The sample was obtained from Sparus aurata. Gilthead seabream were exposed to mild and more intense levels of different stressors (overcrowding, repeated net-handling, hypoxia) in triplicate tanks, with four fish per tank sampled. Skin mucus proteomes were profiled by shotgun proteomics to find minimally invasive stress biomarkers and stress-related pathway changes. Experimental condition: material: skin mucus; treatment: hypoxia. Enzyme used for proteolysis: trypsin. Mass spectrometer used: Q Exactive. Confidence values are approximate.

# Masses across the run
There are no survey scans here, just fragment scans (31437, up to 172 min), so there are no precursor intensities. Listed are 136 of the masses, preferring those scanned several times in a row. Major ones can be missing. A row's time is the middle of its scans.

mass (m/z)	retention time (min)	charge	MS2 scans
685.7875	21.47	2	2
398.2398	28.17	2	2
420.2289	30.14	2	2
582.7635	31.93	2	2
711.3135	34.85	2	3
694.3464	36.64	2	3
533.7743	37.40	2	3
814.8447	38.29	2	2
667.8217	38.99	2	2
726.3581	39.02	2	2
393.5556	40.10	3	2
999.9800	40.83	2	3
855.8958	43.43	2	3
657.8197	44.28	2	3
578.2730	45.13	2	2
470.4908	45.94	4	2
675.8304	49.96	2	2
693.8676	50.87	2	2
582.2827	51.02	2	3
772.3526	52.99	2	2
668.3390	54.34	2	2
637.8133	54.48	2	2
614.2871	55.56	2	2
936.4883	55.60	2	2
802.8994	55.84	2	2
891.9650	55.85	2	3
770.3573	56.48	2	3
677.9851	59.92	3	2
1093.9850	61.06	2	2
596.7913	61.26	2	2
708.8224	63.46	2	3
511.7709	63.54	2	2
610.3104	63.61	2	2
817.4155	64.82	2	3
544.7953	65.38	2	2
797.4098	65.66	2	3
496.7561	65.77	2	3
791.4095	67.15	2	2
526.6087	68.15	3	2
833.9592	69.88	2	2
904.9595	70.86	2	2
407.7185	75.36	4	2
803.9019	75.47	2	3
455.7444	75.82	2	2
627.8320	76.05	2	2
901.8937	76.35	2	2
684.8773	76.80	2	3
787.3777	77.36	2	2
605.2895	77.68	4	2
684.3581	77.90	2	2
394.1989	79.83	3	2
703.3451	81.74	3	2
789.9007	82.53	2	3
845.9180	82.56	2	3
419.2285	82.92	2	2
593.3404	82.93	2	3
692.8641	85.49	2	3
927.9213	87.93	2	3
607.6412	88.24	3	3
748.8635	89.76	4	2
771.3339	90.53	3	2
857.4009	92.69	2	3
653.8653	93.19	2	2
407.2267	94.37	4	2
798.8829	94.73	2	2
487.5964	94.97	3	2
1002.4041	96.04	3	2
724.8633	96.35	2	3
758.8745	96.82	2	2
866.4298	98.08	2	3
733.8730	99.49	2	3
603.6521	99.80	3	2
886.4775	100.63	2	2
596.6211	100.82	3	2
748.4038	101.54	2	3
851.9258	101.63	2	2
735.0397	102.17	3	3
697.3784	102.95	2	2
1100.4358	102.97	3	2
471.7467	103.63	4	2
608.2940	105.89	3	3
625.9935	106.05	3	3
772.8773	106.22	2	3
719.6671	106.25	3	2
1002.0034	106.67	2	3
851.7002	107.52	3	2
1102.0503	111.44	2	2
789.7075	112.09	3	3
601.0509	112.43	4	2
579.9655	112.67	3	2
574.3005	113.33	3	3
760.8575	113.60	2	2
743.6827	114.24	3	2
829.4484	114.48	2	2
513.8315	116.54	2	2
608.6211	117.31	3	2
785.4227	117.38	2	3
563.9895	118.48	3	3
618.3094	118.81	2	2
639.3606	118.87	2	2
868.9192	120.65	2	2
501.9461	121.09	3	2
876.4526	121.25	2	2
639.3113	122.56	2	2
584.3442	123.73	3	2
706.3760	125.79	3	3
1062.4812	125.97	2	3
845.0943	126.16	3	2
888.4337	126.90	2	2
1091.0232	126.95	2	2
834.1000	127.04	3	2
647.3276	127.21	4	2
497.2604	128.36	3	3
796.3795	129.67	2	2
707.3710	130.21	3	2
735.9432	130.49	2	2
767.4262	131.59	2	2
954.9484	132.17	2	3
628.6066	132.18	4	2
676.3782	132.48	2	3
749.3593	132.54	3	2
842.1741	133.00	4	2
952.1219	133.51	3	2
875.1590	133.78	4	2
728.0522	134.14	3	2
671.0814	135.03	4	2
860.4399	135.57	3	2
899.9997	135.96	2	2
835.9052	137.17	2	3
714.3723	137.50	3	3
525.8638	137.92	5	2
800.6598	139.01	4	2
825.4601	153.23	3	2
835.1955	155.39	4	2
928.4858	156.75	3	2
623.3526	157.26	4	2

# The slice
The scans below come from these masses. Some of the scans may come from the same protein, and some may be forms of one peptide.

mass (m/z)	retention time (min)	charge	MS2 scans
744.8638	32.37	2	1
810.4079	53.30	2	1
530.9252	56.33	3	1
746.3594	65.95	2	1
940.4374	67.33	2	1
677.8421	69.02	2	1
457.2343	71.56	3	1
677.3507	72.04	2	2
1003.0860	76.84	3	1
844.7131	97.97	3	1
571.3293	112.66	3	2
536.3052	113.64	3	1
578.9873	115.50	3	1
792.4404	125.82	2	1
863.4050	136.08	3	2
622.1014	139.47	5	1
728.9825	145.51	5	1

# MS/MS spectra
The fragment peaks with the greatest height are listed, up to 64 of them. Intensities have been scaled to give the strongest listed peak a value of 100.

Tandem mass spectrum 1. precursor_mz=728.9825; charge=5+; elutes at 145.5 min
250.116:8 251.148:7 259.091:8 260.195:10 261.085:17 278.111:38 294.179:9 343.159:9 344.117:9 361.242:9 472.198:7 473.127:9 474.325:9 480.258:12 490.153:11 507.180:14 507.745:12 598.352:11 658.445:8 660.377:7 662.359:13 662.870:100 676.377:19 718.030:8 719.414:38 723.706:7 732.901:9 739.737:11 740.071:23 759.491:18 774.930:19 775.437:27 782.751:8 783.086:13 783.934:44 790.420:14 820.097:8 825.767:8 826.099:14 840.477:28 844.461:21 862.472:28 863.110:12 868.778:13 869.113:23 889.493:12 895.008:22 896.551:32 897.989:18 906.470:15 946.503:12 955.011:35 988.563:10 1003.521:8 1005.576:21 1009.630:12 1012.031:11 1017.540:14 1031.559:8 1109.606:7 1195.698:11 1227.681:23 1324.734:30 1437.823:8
Ion assignments:
* 1005.576 = y9
* 732.901 = y13(2+)
* 895.008 = y16(2+)
* 739.737 = y20(3+)
* 782.751 = y21(3+)
* 825.767 = y22(3+)
* 868.778 = y23(3+)
* 906.470 = y24(3+)
* 740.071 = y20(3+) isotope
* 783.086 = y21(3+) isotope
* 826.099 = y22(3+) isotope
* 869.113 = y23(3+) isotope
Match: GFSFIASTLLEEEGLEEPVKPQPHPVVQQLHGK
Confidence in the match: strong
Source protein: Ribosomal protein S6 kinase (RPS6KA1, A0A671V8W9)

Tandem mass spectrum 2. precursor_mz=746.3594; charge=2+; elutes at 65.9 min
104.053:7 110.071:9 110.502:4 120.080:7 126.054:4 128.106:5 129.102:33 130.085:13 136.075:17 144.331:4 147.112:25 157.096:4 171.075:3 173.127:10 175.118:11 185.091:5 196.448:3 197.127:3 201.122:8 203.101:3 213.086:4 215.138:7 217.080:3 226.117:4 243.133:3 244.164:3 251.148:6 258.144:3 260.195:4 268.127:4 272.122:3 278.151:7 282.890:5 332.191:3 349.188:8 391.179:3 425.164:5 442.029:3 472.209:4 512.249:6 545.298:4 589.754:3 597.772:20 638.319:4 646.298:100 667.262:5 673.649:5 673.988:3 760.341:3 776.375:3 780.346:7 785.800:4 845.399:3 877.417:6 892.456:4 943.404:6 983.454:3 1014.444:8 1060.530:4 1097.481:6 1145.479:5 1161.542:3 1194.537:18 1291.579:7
Ion assignments:
* 147.112 = y1
* 278.151 = y2
* 349.188 = y3
* 512.249 = y4
* 1097.481 = y9
* 1194.537 = y10
* 597.772 = y10(2+)
* 1291.579 = y11
* 646.298 = y11(2+)
* 201.122 = b2
* 129.102 = y1-18
* 130.085 = y1-17
* 173.127 = a2
* 185.091 = PD-28 internal
* 213.086 = PD internal
* 425.164 = PPDD internal
* 667.262 = PPDDNQ internal
* 104.053 = immonium M
* 136.075 = immonium Y
Match: VTPPDDNQLYAMK
Confidence in the match: very strong
Source protein: Ribosomal protein S6 kinase (RPS6KA1, A0A671V8W9)

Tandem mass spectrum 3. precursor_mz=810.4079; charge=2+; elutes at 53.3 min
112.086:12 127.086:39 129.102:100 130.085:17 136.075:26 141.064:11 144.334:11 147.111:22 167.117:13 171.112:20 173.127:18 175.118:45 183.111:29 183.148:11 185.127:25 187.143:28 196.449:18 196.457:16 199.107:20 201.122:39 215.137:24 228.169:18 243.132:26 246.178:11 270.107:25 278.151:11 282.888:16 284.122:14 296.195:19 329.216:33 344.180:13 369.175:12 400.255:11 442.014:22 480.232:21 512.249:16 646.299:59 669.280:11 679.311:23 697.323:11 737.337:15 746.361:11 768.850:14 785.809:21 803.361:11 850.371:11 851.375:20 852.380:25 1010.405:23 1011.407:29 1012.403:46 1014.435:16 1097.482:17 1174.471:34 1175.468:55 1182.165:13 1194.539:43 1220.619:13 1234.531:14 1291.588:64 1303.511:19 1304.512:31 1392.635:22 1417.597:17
Relative to scan 2, this peptide measures about 128.10 Da heavier. The peaks in common include that scan's y1, y2, y4, y9, y10, y11 and y11(2+). Moved by the same mass: scan 2's b2 to 329.216 (b3 here).
Ion assignments:
* 147.111 = y1
* 278.151 = y2
* 512.249 = y4
* 1097.482 = y9
* 1194.539 = y10
* 1291.588 = y11
* 646.299 = y11(2+)
* 1392.635 = y12
* 746.361 = y13(2+)
* 228.169 = b2
* 329.216 = b3
* 129.102 = y1-18
* 130.085 = y1-17
* 136.075 = immonium Y
Match: KVTPPDDNQLYAMK
Confidence in the match: very strong
Source protein: Ribosomal protein S6 kinase (RPS6KA1, A0A671V8W9)

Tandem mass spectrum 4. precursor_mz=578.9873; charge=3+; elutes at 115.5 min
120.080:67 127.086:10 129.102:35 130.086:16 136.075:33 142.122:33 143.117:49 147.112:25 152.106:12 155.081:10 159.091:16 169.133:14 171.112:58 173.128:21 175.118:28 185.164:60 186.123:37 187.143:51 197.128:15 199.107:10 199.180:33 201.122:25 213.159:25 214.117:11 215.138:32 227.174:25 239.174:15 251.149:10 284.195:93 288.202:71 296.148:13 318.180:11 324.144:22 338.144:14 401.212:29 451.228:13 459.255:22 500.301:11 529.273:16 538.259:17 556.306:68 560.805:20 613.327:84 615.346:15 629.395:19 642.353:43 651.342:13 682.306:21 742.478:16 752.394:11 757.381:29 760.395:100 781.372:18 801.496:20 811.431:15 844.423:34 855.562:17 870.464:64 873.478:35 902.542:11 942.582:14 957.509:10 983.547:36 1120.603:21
Ion assignments:
* 401.212 = y3
* 529.273 = y4
* 642.353 = y5
* 757.381 = y6
* 870.464 = y7
* 983.547 = y8
* 1120.603 = y9
* 560.805 = y9(2+)
* 811.431 = y14(2+)
* 215.138 = b2
* 752.394 = b7
* 197.128 = b2-18
* 187.143 = a2
* 338.144 = AEH internal
* 451.228 = LAEH internal
Match: LTSLAEHILDIQPRE
Confidence in the match: strong
Source protein: Tumor necrosis factor receptor type 1-associated DEATH domain protein (TRADD, A0A2R2YUP0)
Likely also present: HWPFNVINDNTRPK (3+), giving y1 147.112, b2 324.144, b5 682.306, b6 781.372, y7 844.423, y8 957.509

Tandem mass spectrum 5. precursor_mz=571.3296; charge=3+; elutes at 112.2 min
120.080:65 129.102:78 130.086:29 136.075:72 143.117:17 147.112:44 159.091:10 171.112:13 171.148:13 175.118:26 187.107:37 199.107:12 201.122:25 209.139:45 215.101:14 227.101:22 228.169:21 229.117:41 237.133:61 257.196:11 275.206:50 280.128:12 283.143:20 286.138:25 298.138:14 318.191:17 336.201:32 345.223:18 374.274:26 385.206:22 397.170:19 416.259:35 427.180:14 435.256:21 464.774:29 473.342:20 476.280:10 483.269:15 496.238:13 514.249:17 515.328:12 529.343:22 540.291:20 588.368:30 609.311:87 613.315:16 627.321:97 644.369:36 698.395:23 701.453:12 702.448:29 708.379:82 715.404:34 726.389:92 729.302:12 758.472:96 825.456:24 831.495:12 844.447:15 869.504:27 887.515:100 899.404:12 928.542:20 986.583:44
Ion assignments:
* 147.112 = y1
* 275.206 = y2
* 374.274 = y3
* 473.342 = y4
* 588.368 = y5
* 701.453 = y6
* 758.472 = y7
* 887.515 = y8
* 986.583 = y9
* 237.133 = b2
* 336.201 = b3
* 483.269 = b4
* 540.291 = b5
* 627.321 = b6
* 726.389 = b7
* 825.456 = b8
* 129.102 = y1-18
* 130.086 = y1-17
* 257.196 = y2-18
* 869.504 = y8-18
* 435.256 = y8-18(2+)
* 318.191 = b3-18
* 609.311 = b6-18
* 708.379 = b7-18
* 209.139 = a2
* 698.395 = a7
* 143.117 = GL-28 internal
* 171.112 = GL internal
* 187.107 = SV internal
* 201.122 = VE-28 internal
* 215.101 = DV internal
* 228.169 = VK internal
* 229.117 = VE internal
* 286.138 = VEG internal
* 385.206 = VVEG internal
* 120.080 = immonium F
Match: HVVFGSVVEGLDVVKK
Confidence in the match: very strong
Source protein: Peptidyl-prolyl cis-trans isomerase (LOC115592637, A0A671YP63)

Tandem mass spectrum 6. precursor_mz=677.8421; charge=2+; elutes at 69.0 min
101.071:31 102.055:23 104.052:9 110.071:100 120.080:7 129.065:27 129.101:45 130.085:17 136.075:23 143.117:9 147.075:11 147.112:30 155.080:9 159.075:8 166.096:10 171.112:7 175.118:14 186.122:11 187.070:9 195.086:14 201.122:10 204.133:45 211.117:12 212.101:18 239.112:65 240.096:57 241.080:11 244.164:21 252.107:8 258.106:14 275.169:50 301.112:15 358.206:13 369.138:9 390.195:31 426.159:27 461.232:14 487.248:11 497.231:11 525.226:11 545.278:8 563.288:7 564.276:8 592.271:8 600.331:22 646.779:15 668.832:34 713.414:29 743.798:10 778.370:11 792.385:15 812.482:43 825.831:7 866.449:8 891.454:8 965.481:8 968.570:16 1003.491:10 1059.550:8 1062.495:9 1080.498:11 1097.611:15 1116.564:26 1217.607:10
Ion assignments:
* 147.112 = y1
* 204.133 = y2
* 275.169 = y3
* 390.195 = y4
* 461.232 = y5
* 592.271 = y6
* 792.385 = y8
* 1059.550 = y11
* 1116.564 = y12
* 1217.607 = y13
* 239.112 = b2
* 563.288 = b6
* 965.481 = b10
* 1080.498 = b11
* 129.101 = y1-18
* 130.085 = y1-17
* 186.122 = y2-18
* 545.278 = b6-18
* 1062.495 = b11-18
* 211.117 = a2
* 668.832 = prec-18(2+)
* 101.071 = AG-28 internal
* 129.065 = AG internal
* 143.117 = GI-28 internal
* 155.080 = GP internal
* 159.075 = TG internal
* 171.112 = GI internal
* 187.070 = AN[+0.9840] internal
* 201.122 = LS internal
* 212.101 = GPG internal
* 258.106 = AN[+0.9840]A internal
* 104.052 = immonium M
* 110.071 = immonium H
Match: HTGPGILSMAN[+0.9840]AGK
Confidence in the match: very strong
Source protein: Peptidyl-prolyl cis-trans isomerase (LOC115592637, A0A671YP63)

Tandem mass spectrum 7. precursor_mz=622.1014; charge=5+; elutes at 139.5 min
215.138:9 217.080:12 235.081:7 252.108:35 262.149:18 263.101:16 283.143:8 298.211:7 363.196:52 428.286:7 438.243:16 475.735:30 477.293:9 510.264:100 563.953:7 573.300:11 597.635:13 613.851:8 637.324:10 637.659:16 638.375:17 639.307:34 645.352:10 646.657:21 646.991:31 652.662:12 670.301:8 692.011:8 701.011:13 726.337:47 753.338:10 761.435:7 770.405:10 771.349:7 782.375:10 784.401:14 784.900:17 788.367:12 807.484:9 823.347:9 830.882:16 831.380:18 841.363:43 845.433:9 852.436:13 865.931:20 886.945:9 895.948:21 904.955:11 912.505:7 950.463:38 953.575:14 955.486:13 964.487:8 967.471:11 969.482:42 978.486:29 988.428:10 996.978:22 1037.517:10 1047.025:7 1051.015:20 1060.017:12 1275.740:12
Ion assignments:
* 262.149 = y2
* 363.196 = y3
* 510.264 = y4
* 639.307 = y5
* 726.337 = y6
* 841.363 = y7
* 988.428 = y8
* 904.955 = b16(2+)
* 978.486 = b17(2+)
* 652.662 = b17(3+)
* 1060.017 = b18(2+)
* 823.347 = y7-18
* 283.143 = b5-18(2+)
* 1037.517 = b9-17
* 845.433 = b15-18(2+)
* 895.948 = b16-18(2+)
* 969.482 = b17-18(2+)
* 1051.015 = b18-18(2+)
* 217.080 = DT internal
* 263.101 = FD internal
Match: EMKPPFRPAVARPDDTFYFDSEFTSR
Confidence in the match: strong
Source protein: Ribosomal protein S6 kinase (RPS6KA1, A0A671V8W9)

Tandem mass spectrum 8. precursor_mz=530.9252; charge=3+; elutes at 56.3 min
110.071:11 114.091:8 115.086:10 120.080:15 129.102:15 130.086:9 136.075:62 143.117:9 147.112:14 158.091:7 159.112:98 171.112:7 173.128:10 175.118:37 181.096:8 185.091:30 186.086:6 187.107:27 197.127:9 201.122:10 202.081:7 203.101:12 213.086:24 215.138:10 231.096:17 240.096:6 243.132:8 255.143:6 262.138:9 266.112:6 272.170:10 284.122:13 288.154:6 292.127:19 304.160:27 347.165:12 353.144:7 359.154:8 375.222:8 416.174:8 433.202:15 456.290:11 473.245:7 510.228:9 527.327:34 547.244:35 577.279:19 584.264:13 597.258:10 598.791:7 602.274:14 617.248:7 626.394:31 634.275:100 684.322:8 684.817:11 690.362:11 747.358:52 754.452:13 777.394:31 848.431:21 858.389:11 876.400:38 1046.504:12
Ion assignments:
* 175.118 = y1
* 304.160 = y2
* 433.202 = y3
* 547.244 = y4
* 634.275 = y5
* 747.358 = y6
* 876.400 = y7
* 1046.504 = y9
* 187.107 = b2
* 288.154 = b3
* 602.274 = b6
* 158.091 = y1-17
* 416.174 = y3-17
* 617.248 = y5-17
* 858.389 = y7-18
* 584.264 = b6-18
* 159.112 = a2
* 143.117 = GL-28 internal
* 171.112 = GL internal
* 173.128 = VT-28 internal
* 186.086 = QG internal
* 201.122 = VT internal
* 202.081 = SN internal
* 203.101 = TE-28 internal
* 215.138 = LE-28 internal
* 231.096 = TE internal
* 243.132 = LE internal
* 359.154 = TEQ internal
Match: SVTEQGLELSNEER
Confidence in the match: very strong
Source protein: Tyrosine 3-monooxygenase/tryptophan 5-monooxygenase activation protein beta (YWHAB, A0A671UQC4)
Likely also present: DPASLSDLDK (2+), giving y1 147.112, b2 213.086, y2 262.138, b3 284.122, y3 375.222, y5 577.279, y6 690.362, y7 777.394, y8 848.431

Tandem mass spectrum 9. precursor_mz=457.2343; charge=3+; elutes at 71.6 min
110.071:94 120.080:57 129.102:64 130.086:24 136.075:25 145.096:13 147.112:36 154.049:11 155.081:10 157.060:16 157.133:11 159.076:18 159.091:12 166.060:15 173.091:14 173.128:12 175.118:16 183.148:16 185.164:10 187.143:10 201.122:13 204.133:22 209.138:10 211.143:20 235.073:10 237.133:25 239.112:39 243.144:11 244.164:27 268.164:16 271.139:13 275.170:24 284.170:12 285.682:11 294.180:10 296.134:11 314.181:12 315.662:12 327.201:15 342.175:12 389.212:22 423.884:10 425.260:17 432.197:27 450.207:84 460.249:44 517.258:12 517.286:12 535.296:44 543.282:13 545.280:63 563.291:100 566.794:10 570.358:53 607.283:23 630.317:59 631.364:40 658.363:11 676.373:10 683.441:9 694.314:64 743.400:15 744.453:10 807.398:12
Compared with scan 6, this peptide measures about 15.01 Da heavier. The peaks in common include that scan's b2, b6, y1, y2 and y3. Moved by the same mass: that scan's y6 to 607.283, y8 to 807.398.
Ion assignments:
* 147.112 = y1
* 204.133 = y2
* 275.170 = y3
* 389.212 = y4
* 460.249 = y5
* 607.283 = y6
* 694.314 = y7
* 807.398 = y8
* 239.112 = b2
* 296.134 = b3
* 450.207 = b5
* 563.291 = b6
* 676.373 = b7
* 129.102 = y1-18
* 130.086 = y1-17
* 543.282 = y6-64
* 630.317 = y7-64
* 743.400 = y8-64
* 432.197 = b5-18
* 545.280 = b6-18
* 658.363 = b7-18
* 535.296 = a6
* 155.081 = GP internal
* 159.076 = TG internal
* 173.128 = LS-28 internal
* 201.122 = LS internal
* 235.073 = SM[+15.9949] internal
* 268.164 = PGI internal
* 110.071 = immonium H
Match: HTGPGILSM[+15.9949]ANAGK
Confidence in the match: very strong
Source protein: Peptidyl-prolyl cis-trans isomerase (LOC115592637, A0A671YP63)

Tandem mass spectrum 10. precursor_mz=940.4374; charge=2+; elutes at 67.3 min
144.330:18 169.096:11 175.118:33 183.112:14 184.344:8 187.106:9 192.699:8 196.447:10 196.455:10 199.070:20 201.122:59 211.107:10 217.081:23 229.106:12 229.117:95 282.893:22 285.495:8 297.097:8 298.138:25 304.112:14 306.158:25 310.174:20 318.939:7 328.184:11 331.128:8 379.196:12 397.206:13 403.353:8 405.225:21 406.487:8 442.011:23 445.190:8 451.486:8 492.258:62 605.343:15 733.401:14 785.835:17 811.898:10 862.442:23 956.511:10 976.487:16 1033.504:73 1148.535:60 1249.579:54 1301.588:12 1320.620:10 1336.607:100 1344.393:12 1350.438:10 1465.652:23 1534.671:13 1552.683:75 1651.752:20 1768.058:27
Ion assignments:
* 175.118 = y1
* 306.158 = y2
* 405.225 = y3
* 492.258 = y4
* 605.343 = y5
* 733.401 = y6
* 862.442 = y7
* 976.487 = y8
* 1033.504 = y9
* 1148.535 = y10
* 1249.579 = y11
* 1336.607 = y12
* 1465.652 = y13
* 1552.683 = y14
* 1651.752 = y15
* 229.117 = b2
* 328.184 = b3
* 1534.671 = y14-18
* 211.107 = b2-18
* 310.174 = b3-18
* 397.206 = b4-18
* 201.122 = a2
* 169.096 = VS-18 internal
* 187.106 = VS internal
* 199.070 = SE-18 internal
* 217.081 = SE internal
* 304.112 = SES internal
Match: EVVSESTDGNEQLSVMR
Confidence in the match: very strong
Source protein: EMAP like 3 (EML3, A0A671X4D2)

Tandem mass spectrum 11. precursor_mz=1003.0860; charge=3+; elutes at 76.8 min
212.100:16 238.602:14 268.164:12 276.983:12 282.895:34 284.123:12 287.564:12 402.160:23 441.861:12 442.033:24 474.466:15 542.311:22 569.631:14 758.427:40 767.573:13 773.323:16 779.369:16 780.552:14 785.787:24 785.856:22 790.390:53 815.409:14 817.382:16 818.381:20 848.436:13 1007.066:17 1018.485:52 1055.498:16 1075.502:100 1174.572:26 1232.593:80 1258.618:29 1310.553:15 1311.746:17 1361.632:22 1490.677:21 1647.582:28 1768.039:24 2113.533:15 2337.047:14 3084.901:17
Ion assignments:
* 790.390 = y8
* 1018.485 = y10
* 1075.502 = y11
* 1174.572 = y12
* 1647.582 = b16
Match: KADDDQGEGGDGEEDEWVGPMPSEASTAK
Confidence in the match: weak
Source protein: peptidylprolyl isomerase (PPWD1, A0A671WNU3), if the peptide is right

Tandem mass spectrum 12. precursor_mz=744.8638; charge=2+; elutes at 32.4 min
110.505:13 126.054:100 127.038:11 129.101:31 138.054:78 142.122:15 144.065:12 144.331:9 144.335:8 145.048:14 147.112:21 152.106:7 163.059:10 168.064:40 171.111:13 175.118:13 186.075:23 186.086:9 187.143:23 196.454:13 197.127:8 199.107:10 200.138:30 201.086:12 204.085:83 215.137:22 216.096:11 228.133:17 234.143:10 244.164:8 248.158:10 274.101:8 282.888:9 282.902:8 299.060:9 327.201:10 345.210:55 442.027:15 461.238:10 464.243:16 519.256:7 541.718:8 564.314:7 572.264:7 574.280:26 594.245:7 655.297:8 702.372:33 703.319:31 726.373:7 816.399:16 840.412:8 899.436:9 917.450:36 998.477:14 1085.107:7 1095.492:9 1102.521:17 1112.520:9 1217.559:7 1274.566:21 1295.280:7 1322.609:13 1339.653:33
Ion assignments:
* 147.112 = y1
* 248.158 = y2
* 345.210 = y3
* 574.280 = y6
* 703.319 = y7
* 816.399 = y8
* 917.450 = y9
* 1102.521 = y11
* 1217.559 = y12
* 1274.566 = y13
* 215.137 = b2
* 572.264 = b6
* 129.101 = y1-18
* 327.201 = y3-18
* 899.436 = y9-18
* 197.127 = b2-18
* 655.297 = b7-18
* 187.143 = a2
* 244.164 = a3
* 274.101 = TGD internal
Match: LTGDGQTIEGGDPTK
Confidence in the match: very strong
Source protein: WD repeat-containing protein 37 (WDR37, A0A671Z189)

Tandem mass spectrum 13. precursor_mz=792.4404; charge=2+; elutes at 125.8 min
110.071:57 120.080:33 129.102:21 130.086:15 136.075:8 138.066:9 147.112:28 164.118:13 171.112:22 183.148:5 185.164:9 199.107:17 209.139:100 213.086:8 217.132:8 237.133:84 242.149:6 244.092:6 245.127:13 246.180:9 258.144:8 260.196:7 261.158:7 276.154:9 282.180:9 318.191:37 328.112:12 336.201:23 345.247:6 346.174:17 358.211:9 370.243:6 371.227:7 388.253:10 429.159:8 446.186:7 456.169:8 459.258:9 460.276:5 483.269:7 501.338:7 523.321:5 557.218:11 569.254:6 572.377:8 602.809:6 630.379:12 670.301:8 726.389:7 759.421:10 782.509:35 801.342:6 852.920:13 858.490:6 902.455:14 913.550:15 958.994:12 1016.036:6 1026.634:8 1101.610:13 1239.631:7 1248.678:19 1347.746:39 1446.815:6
Compared with scan 5, this peptide measures about 128.10 Da lighter. Shared peaks include scan 5's b2, b3, b4, b7 and y1. Shifted by that mass: scan 5's y3 to 246.180 (y2 here), y4 to 345.247 (y3 here), y5 to 460.276 (y4 here), y7 to 630.379 (y6 here), y8 to 759.421 (y7 here).
Ion assignments:
* 147.112 = y1
* 246.180 = y2
* 345.247 = y3
* 460.276 = y4
* 630.379 = y6
* 759.421 = y7
* 858.490 = y8
* 1101.610 = y11
* 1248.678 = y12
* 1347.746 = y13
* 1446.815 = y14
* 237.133 = b2
* 336.201 = b3
* 483.269 = b4
* 726.389 = b7
* 1239.631 = b12
* 129.102 = y1-18
* 130.086 = y1-17
* 318.191 = b3-18
* 209.139 = a2
* 171.112 = GL internal
* 110.071 = immonium H
* 120.080 = immonium F
Match: HVVFGSVVEGLDVVK
Confidence in the match: very strong
Source protein: Peptidyl-prolyl cis-trans isomerase (LOC115592637, A0A671YP63)

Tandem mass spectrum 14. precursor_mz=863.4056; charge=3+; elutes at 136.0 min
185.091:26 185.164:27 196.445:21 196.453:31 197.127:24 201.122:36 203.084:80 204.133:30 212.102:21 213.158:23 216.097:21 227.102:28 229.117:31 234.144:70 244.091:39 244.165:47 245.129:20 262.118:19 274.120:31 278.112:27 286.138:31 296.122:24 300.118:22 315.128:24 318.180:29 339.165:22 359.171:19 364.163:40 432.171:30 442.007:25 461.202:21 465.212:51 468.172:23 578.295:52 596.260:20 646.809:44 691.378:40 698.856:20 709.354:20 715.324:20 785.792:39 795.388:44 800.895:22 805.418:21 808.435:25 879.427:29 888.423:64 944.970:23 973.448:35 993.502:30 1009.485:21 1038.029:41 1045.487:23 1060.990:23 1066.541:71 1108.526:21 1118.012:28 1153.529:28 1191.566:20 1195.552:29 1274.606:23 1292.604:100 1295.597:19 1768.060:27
Ion assignments:
* 204.133 = y2
* 364.163 = y3
* 465.212 = y4
* 578.295 = y5
* 691.378 = y6
* 805.418 = y7
* 993.502 = y9
* 1108.526 = y10
* 1195.552 = y11
* 1292.604 = y12
* 646.809 = y12(2+)
* 432.171 = b4
* 1295.597 = b12
* 1274.606 = y12-18
* 286.138 = AVD internal
* 300.118 = PSD internal
* 315.128 = NEA internal
* 318.180 = AVF internal
* 359.171 = FNP internal
Match: STNEAVFAVDFNPSDSTNIITC[+57.0215]GK isolated at M+1
Confidence in the match: strong
Source protein: EMAP like 3 (EML3, A0A671X4D2)

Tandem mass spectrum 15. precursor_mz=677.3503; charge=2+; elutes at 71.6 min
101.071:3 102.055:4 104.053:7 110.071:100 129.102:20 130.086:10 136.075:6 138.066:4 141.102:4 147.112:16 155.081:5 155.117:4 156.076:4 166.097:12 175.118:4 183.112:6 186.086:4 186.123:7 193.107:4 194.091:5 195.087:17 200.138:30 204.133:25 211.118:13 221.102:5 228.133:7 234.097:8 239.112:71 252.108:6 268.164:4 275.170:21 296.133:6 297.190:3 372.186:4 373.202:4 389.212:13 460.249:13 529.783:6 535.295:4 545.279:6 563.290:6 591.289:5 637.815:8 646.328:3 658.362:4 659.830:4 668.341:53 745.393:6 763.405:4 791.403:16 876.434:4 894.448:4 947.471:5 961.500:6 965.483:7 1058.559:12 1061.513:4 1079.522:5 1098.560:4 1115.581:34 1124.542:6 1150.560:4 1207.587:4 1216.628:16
Compared with scan 6, this peptide measures about 0.98 Da lighter. Recurring here: that scan's b2, b6, b10, y1, y2 and y3. Moved by the same mass: scan 6's b11 to 1079.522, y4 to 389.212, y5 to 460.249, y6 to 591.289, y8 to 791.403.
Ion assignments:
* 147.112 = y1
* 204.133 = y2
* 275.170 = y3
* 389.212 = y4
* 460.249 = y5
* 591.289 = y6
* 791.403 = y8
* 961.500 = y10
* 1058.559 = y11
* 529.783 = y11(2+)
* 1115.581 = y12
* 1216.628 = y13
* 239.112 = b2
* 296.133 = b3
* 563.290 = b6
* 763.405 = b8
* 894.448 = b9
* 965.483 = b10
* 1079.522 = b11
* 1150.560 = b12
* 1207.587 = b13
* 129.102 = y1-18
* 130.086 = y1-17
* 186.123 = y2-18
* 372.186 = y4-17
* 1098.560 = y12-17
* 221.102 = b2-18
* 545.279 = b6-18
* 658.362 = b7-18
* 745.393 = b8-18
* 373.202 = b8-18(2+)
* 876.434 = b9-18
* 947.471 = b10-18
* 1061.513 = b11-18
* 211.118 = a2
* 535.295 = a6
* 668.341 = prec-18(2+)
* 155.081 = GP internal
* 186.086 = AN internal
* 268.164 = PGI internal
* 104.053 = immonium M
* 110.071 = immonium H
Match: HTGPGILSMANAGK
Confidence in the match: very strong
Source protein: Peptidyl-prolyl cis-trans isomerase (LOC115592637, A0A671YP63)

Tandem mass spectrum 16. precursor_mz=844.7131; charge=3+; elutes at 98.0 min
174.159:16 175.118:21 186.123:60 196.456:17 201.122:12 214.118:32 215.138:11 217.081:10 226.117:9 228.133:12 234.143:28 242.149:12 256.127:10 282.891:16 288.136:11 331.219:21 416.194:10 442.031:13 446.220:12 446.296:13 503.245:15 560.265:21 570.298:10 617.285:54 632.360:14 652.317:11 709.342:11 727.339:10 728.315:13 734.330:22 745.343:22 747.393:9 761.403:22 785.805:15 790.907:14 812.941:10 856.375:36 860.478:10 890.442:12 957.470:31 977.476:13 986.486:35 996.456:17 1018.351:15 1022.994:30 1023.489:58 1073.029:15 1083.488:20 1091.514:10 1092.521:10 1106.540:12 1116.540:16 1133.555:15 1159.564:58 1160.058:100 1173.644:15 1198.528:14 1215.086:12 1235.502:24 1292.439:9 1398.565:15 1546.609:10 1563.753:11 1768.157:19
Ion assignments: none
Match: not identified

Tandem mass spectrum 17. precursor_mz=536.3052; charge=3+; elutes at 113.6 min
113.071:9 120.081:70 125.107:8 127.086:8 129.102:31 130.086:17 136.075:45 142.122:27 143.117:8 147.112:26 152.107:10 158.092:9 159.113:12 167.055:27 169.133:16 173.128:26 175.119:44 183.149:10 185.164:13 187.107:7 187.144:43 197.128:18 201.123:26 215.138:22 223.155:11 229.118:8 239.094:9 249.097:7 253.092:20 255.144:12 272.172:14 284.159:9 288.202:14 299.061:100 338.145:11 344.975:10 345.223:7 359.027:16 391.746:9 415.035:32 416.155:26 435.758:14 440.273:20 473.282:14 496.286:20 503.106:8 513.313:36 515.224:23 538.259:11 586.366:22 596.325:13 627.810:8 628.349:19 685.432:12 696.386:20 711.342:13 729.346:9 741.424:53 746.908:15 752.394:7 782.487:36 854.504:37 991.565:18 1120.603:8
Ion assignments:
* 175.119 = y1
* 272.172 = y2
* 513.313 = y4
* 741.424 = y6
* 854.504 = y7
* 991.565 = y8
* 496.286 = y8(2+)
* 1120.603 = y9
* 596.325 = y10(2+)
* 696.386 = y12(2+)
* 746.908 = y13(2+)
* 215.138 = b2
* 752.394 = b7
* 158.092 = y1-17
* 255.144 = y2-17
* 197.128 = b2-18
* 284.159 = b3-18
* 187.144 = a2
* 338.145 = AEH internal
Match: LTSLAEHILDIQPR isolated at M+1
Confidence in the match: very strong
Source protein: Tumor necrosis factor receptor type 1-associated DEATH domain protein (TRADD, A0A2R2YUP0)

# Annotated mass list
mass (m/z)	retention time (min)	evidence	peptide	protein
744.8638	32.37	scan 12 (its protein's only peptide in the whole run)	LTGDGQTIEGGDPTK	WDR37 (rests on one peptide)
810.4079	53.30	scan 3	KVTPPDDNQLYAMK	RPS6KA1
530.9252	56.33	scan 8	SVTEQGLELSNEER	YWHAB
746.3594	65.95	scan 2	VTPPDDNQLYAMK	RPS6KA1
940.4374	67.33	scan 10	EVVSESTDGNEQLSVMR	EML3
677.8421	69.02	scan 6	HTGPGILSMAN[+0.9840]AGK	Peptidyl-prolyl cis-trans isomerase (A0A671YP63)
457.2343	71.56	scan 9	HTGPGILSM[+15.9949]ANAGK	Peptidyl-prolyl cis-trans isomerase (A0A671YP63)
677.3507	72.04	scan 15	HTGPGILSMANAGK	Peptidyl-prolyl cis-trans isomerase (A0A671YP63)
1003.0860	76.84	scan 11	KADDDQGEGGDGEEDEWVGPMPSEASTAK (uncertain)	PPWD1, if the peptide is right
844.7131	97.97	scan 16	unlabelled	-
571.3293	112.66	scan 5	HVVFGSVVEGLDVVKK	Peptidyl-prolyl cis-trans isomerase (A0A671YP63)
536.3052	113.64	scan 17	LTSLAEHILDIQPR isolated at M+1	TRADD
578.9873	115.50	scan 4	LTSLAEHILDIQPRE	TRADD
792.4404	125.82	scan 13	HVVFGSVVEGLDVVK	Peptidyl-prolyl cis-trans isomerase (A0A671YP63)
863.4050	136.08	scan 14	STNEAVFAVDFNPSDSTNIITC[+57.0215]GK isolated at M+1	EML3
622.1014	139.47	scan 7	EMKPPFRPAVARPDDTFYFDSEFTSR	RPS6KA1
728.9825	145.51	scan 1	GFSFIASTLLEEEGLEEPVKPQPHPVVQQLHGK	RPS6KA1

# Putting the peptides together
- Scans 1, 2, 3 and 7: 4 peptides of Ribosomal protein S6 kinase (RPS6KA1, A0A671V8W9). These scans cover residues 99-112, 351-376 and 396-428 of its 753 residues.
- Scans 4 and 17: 2 peptides of Tumor necrosis factor receptor type 1-associated DEATH domain protein (TRADD, A0A2R2YUP0). These scans cover residues 279-293 of its 293 residues.
- Scans 5, 6, 9, 13 and 15: 3 peptides of Peptidyl-prolyl cis-trans isomerase (LOC115592637, A0A671YP63). These scans cover residues 32-45 and 66-81 of its 104 residues.
- Scans 10 and 14: 2 peptides of EMAP like 3 (EML3, A0A671X4D2). These scans cover residues 515-538 and 775-791 of its 1003 residues.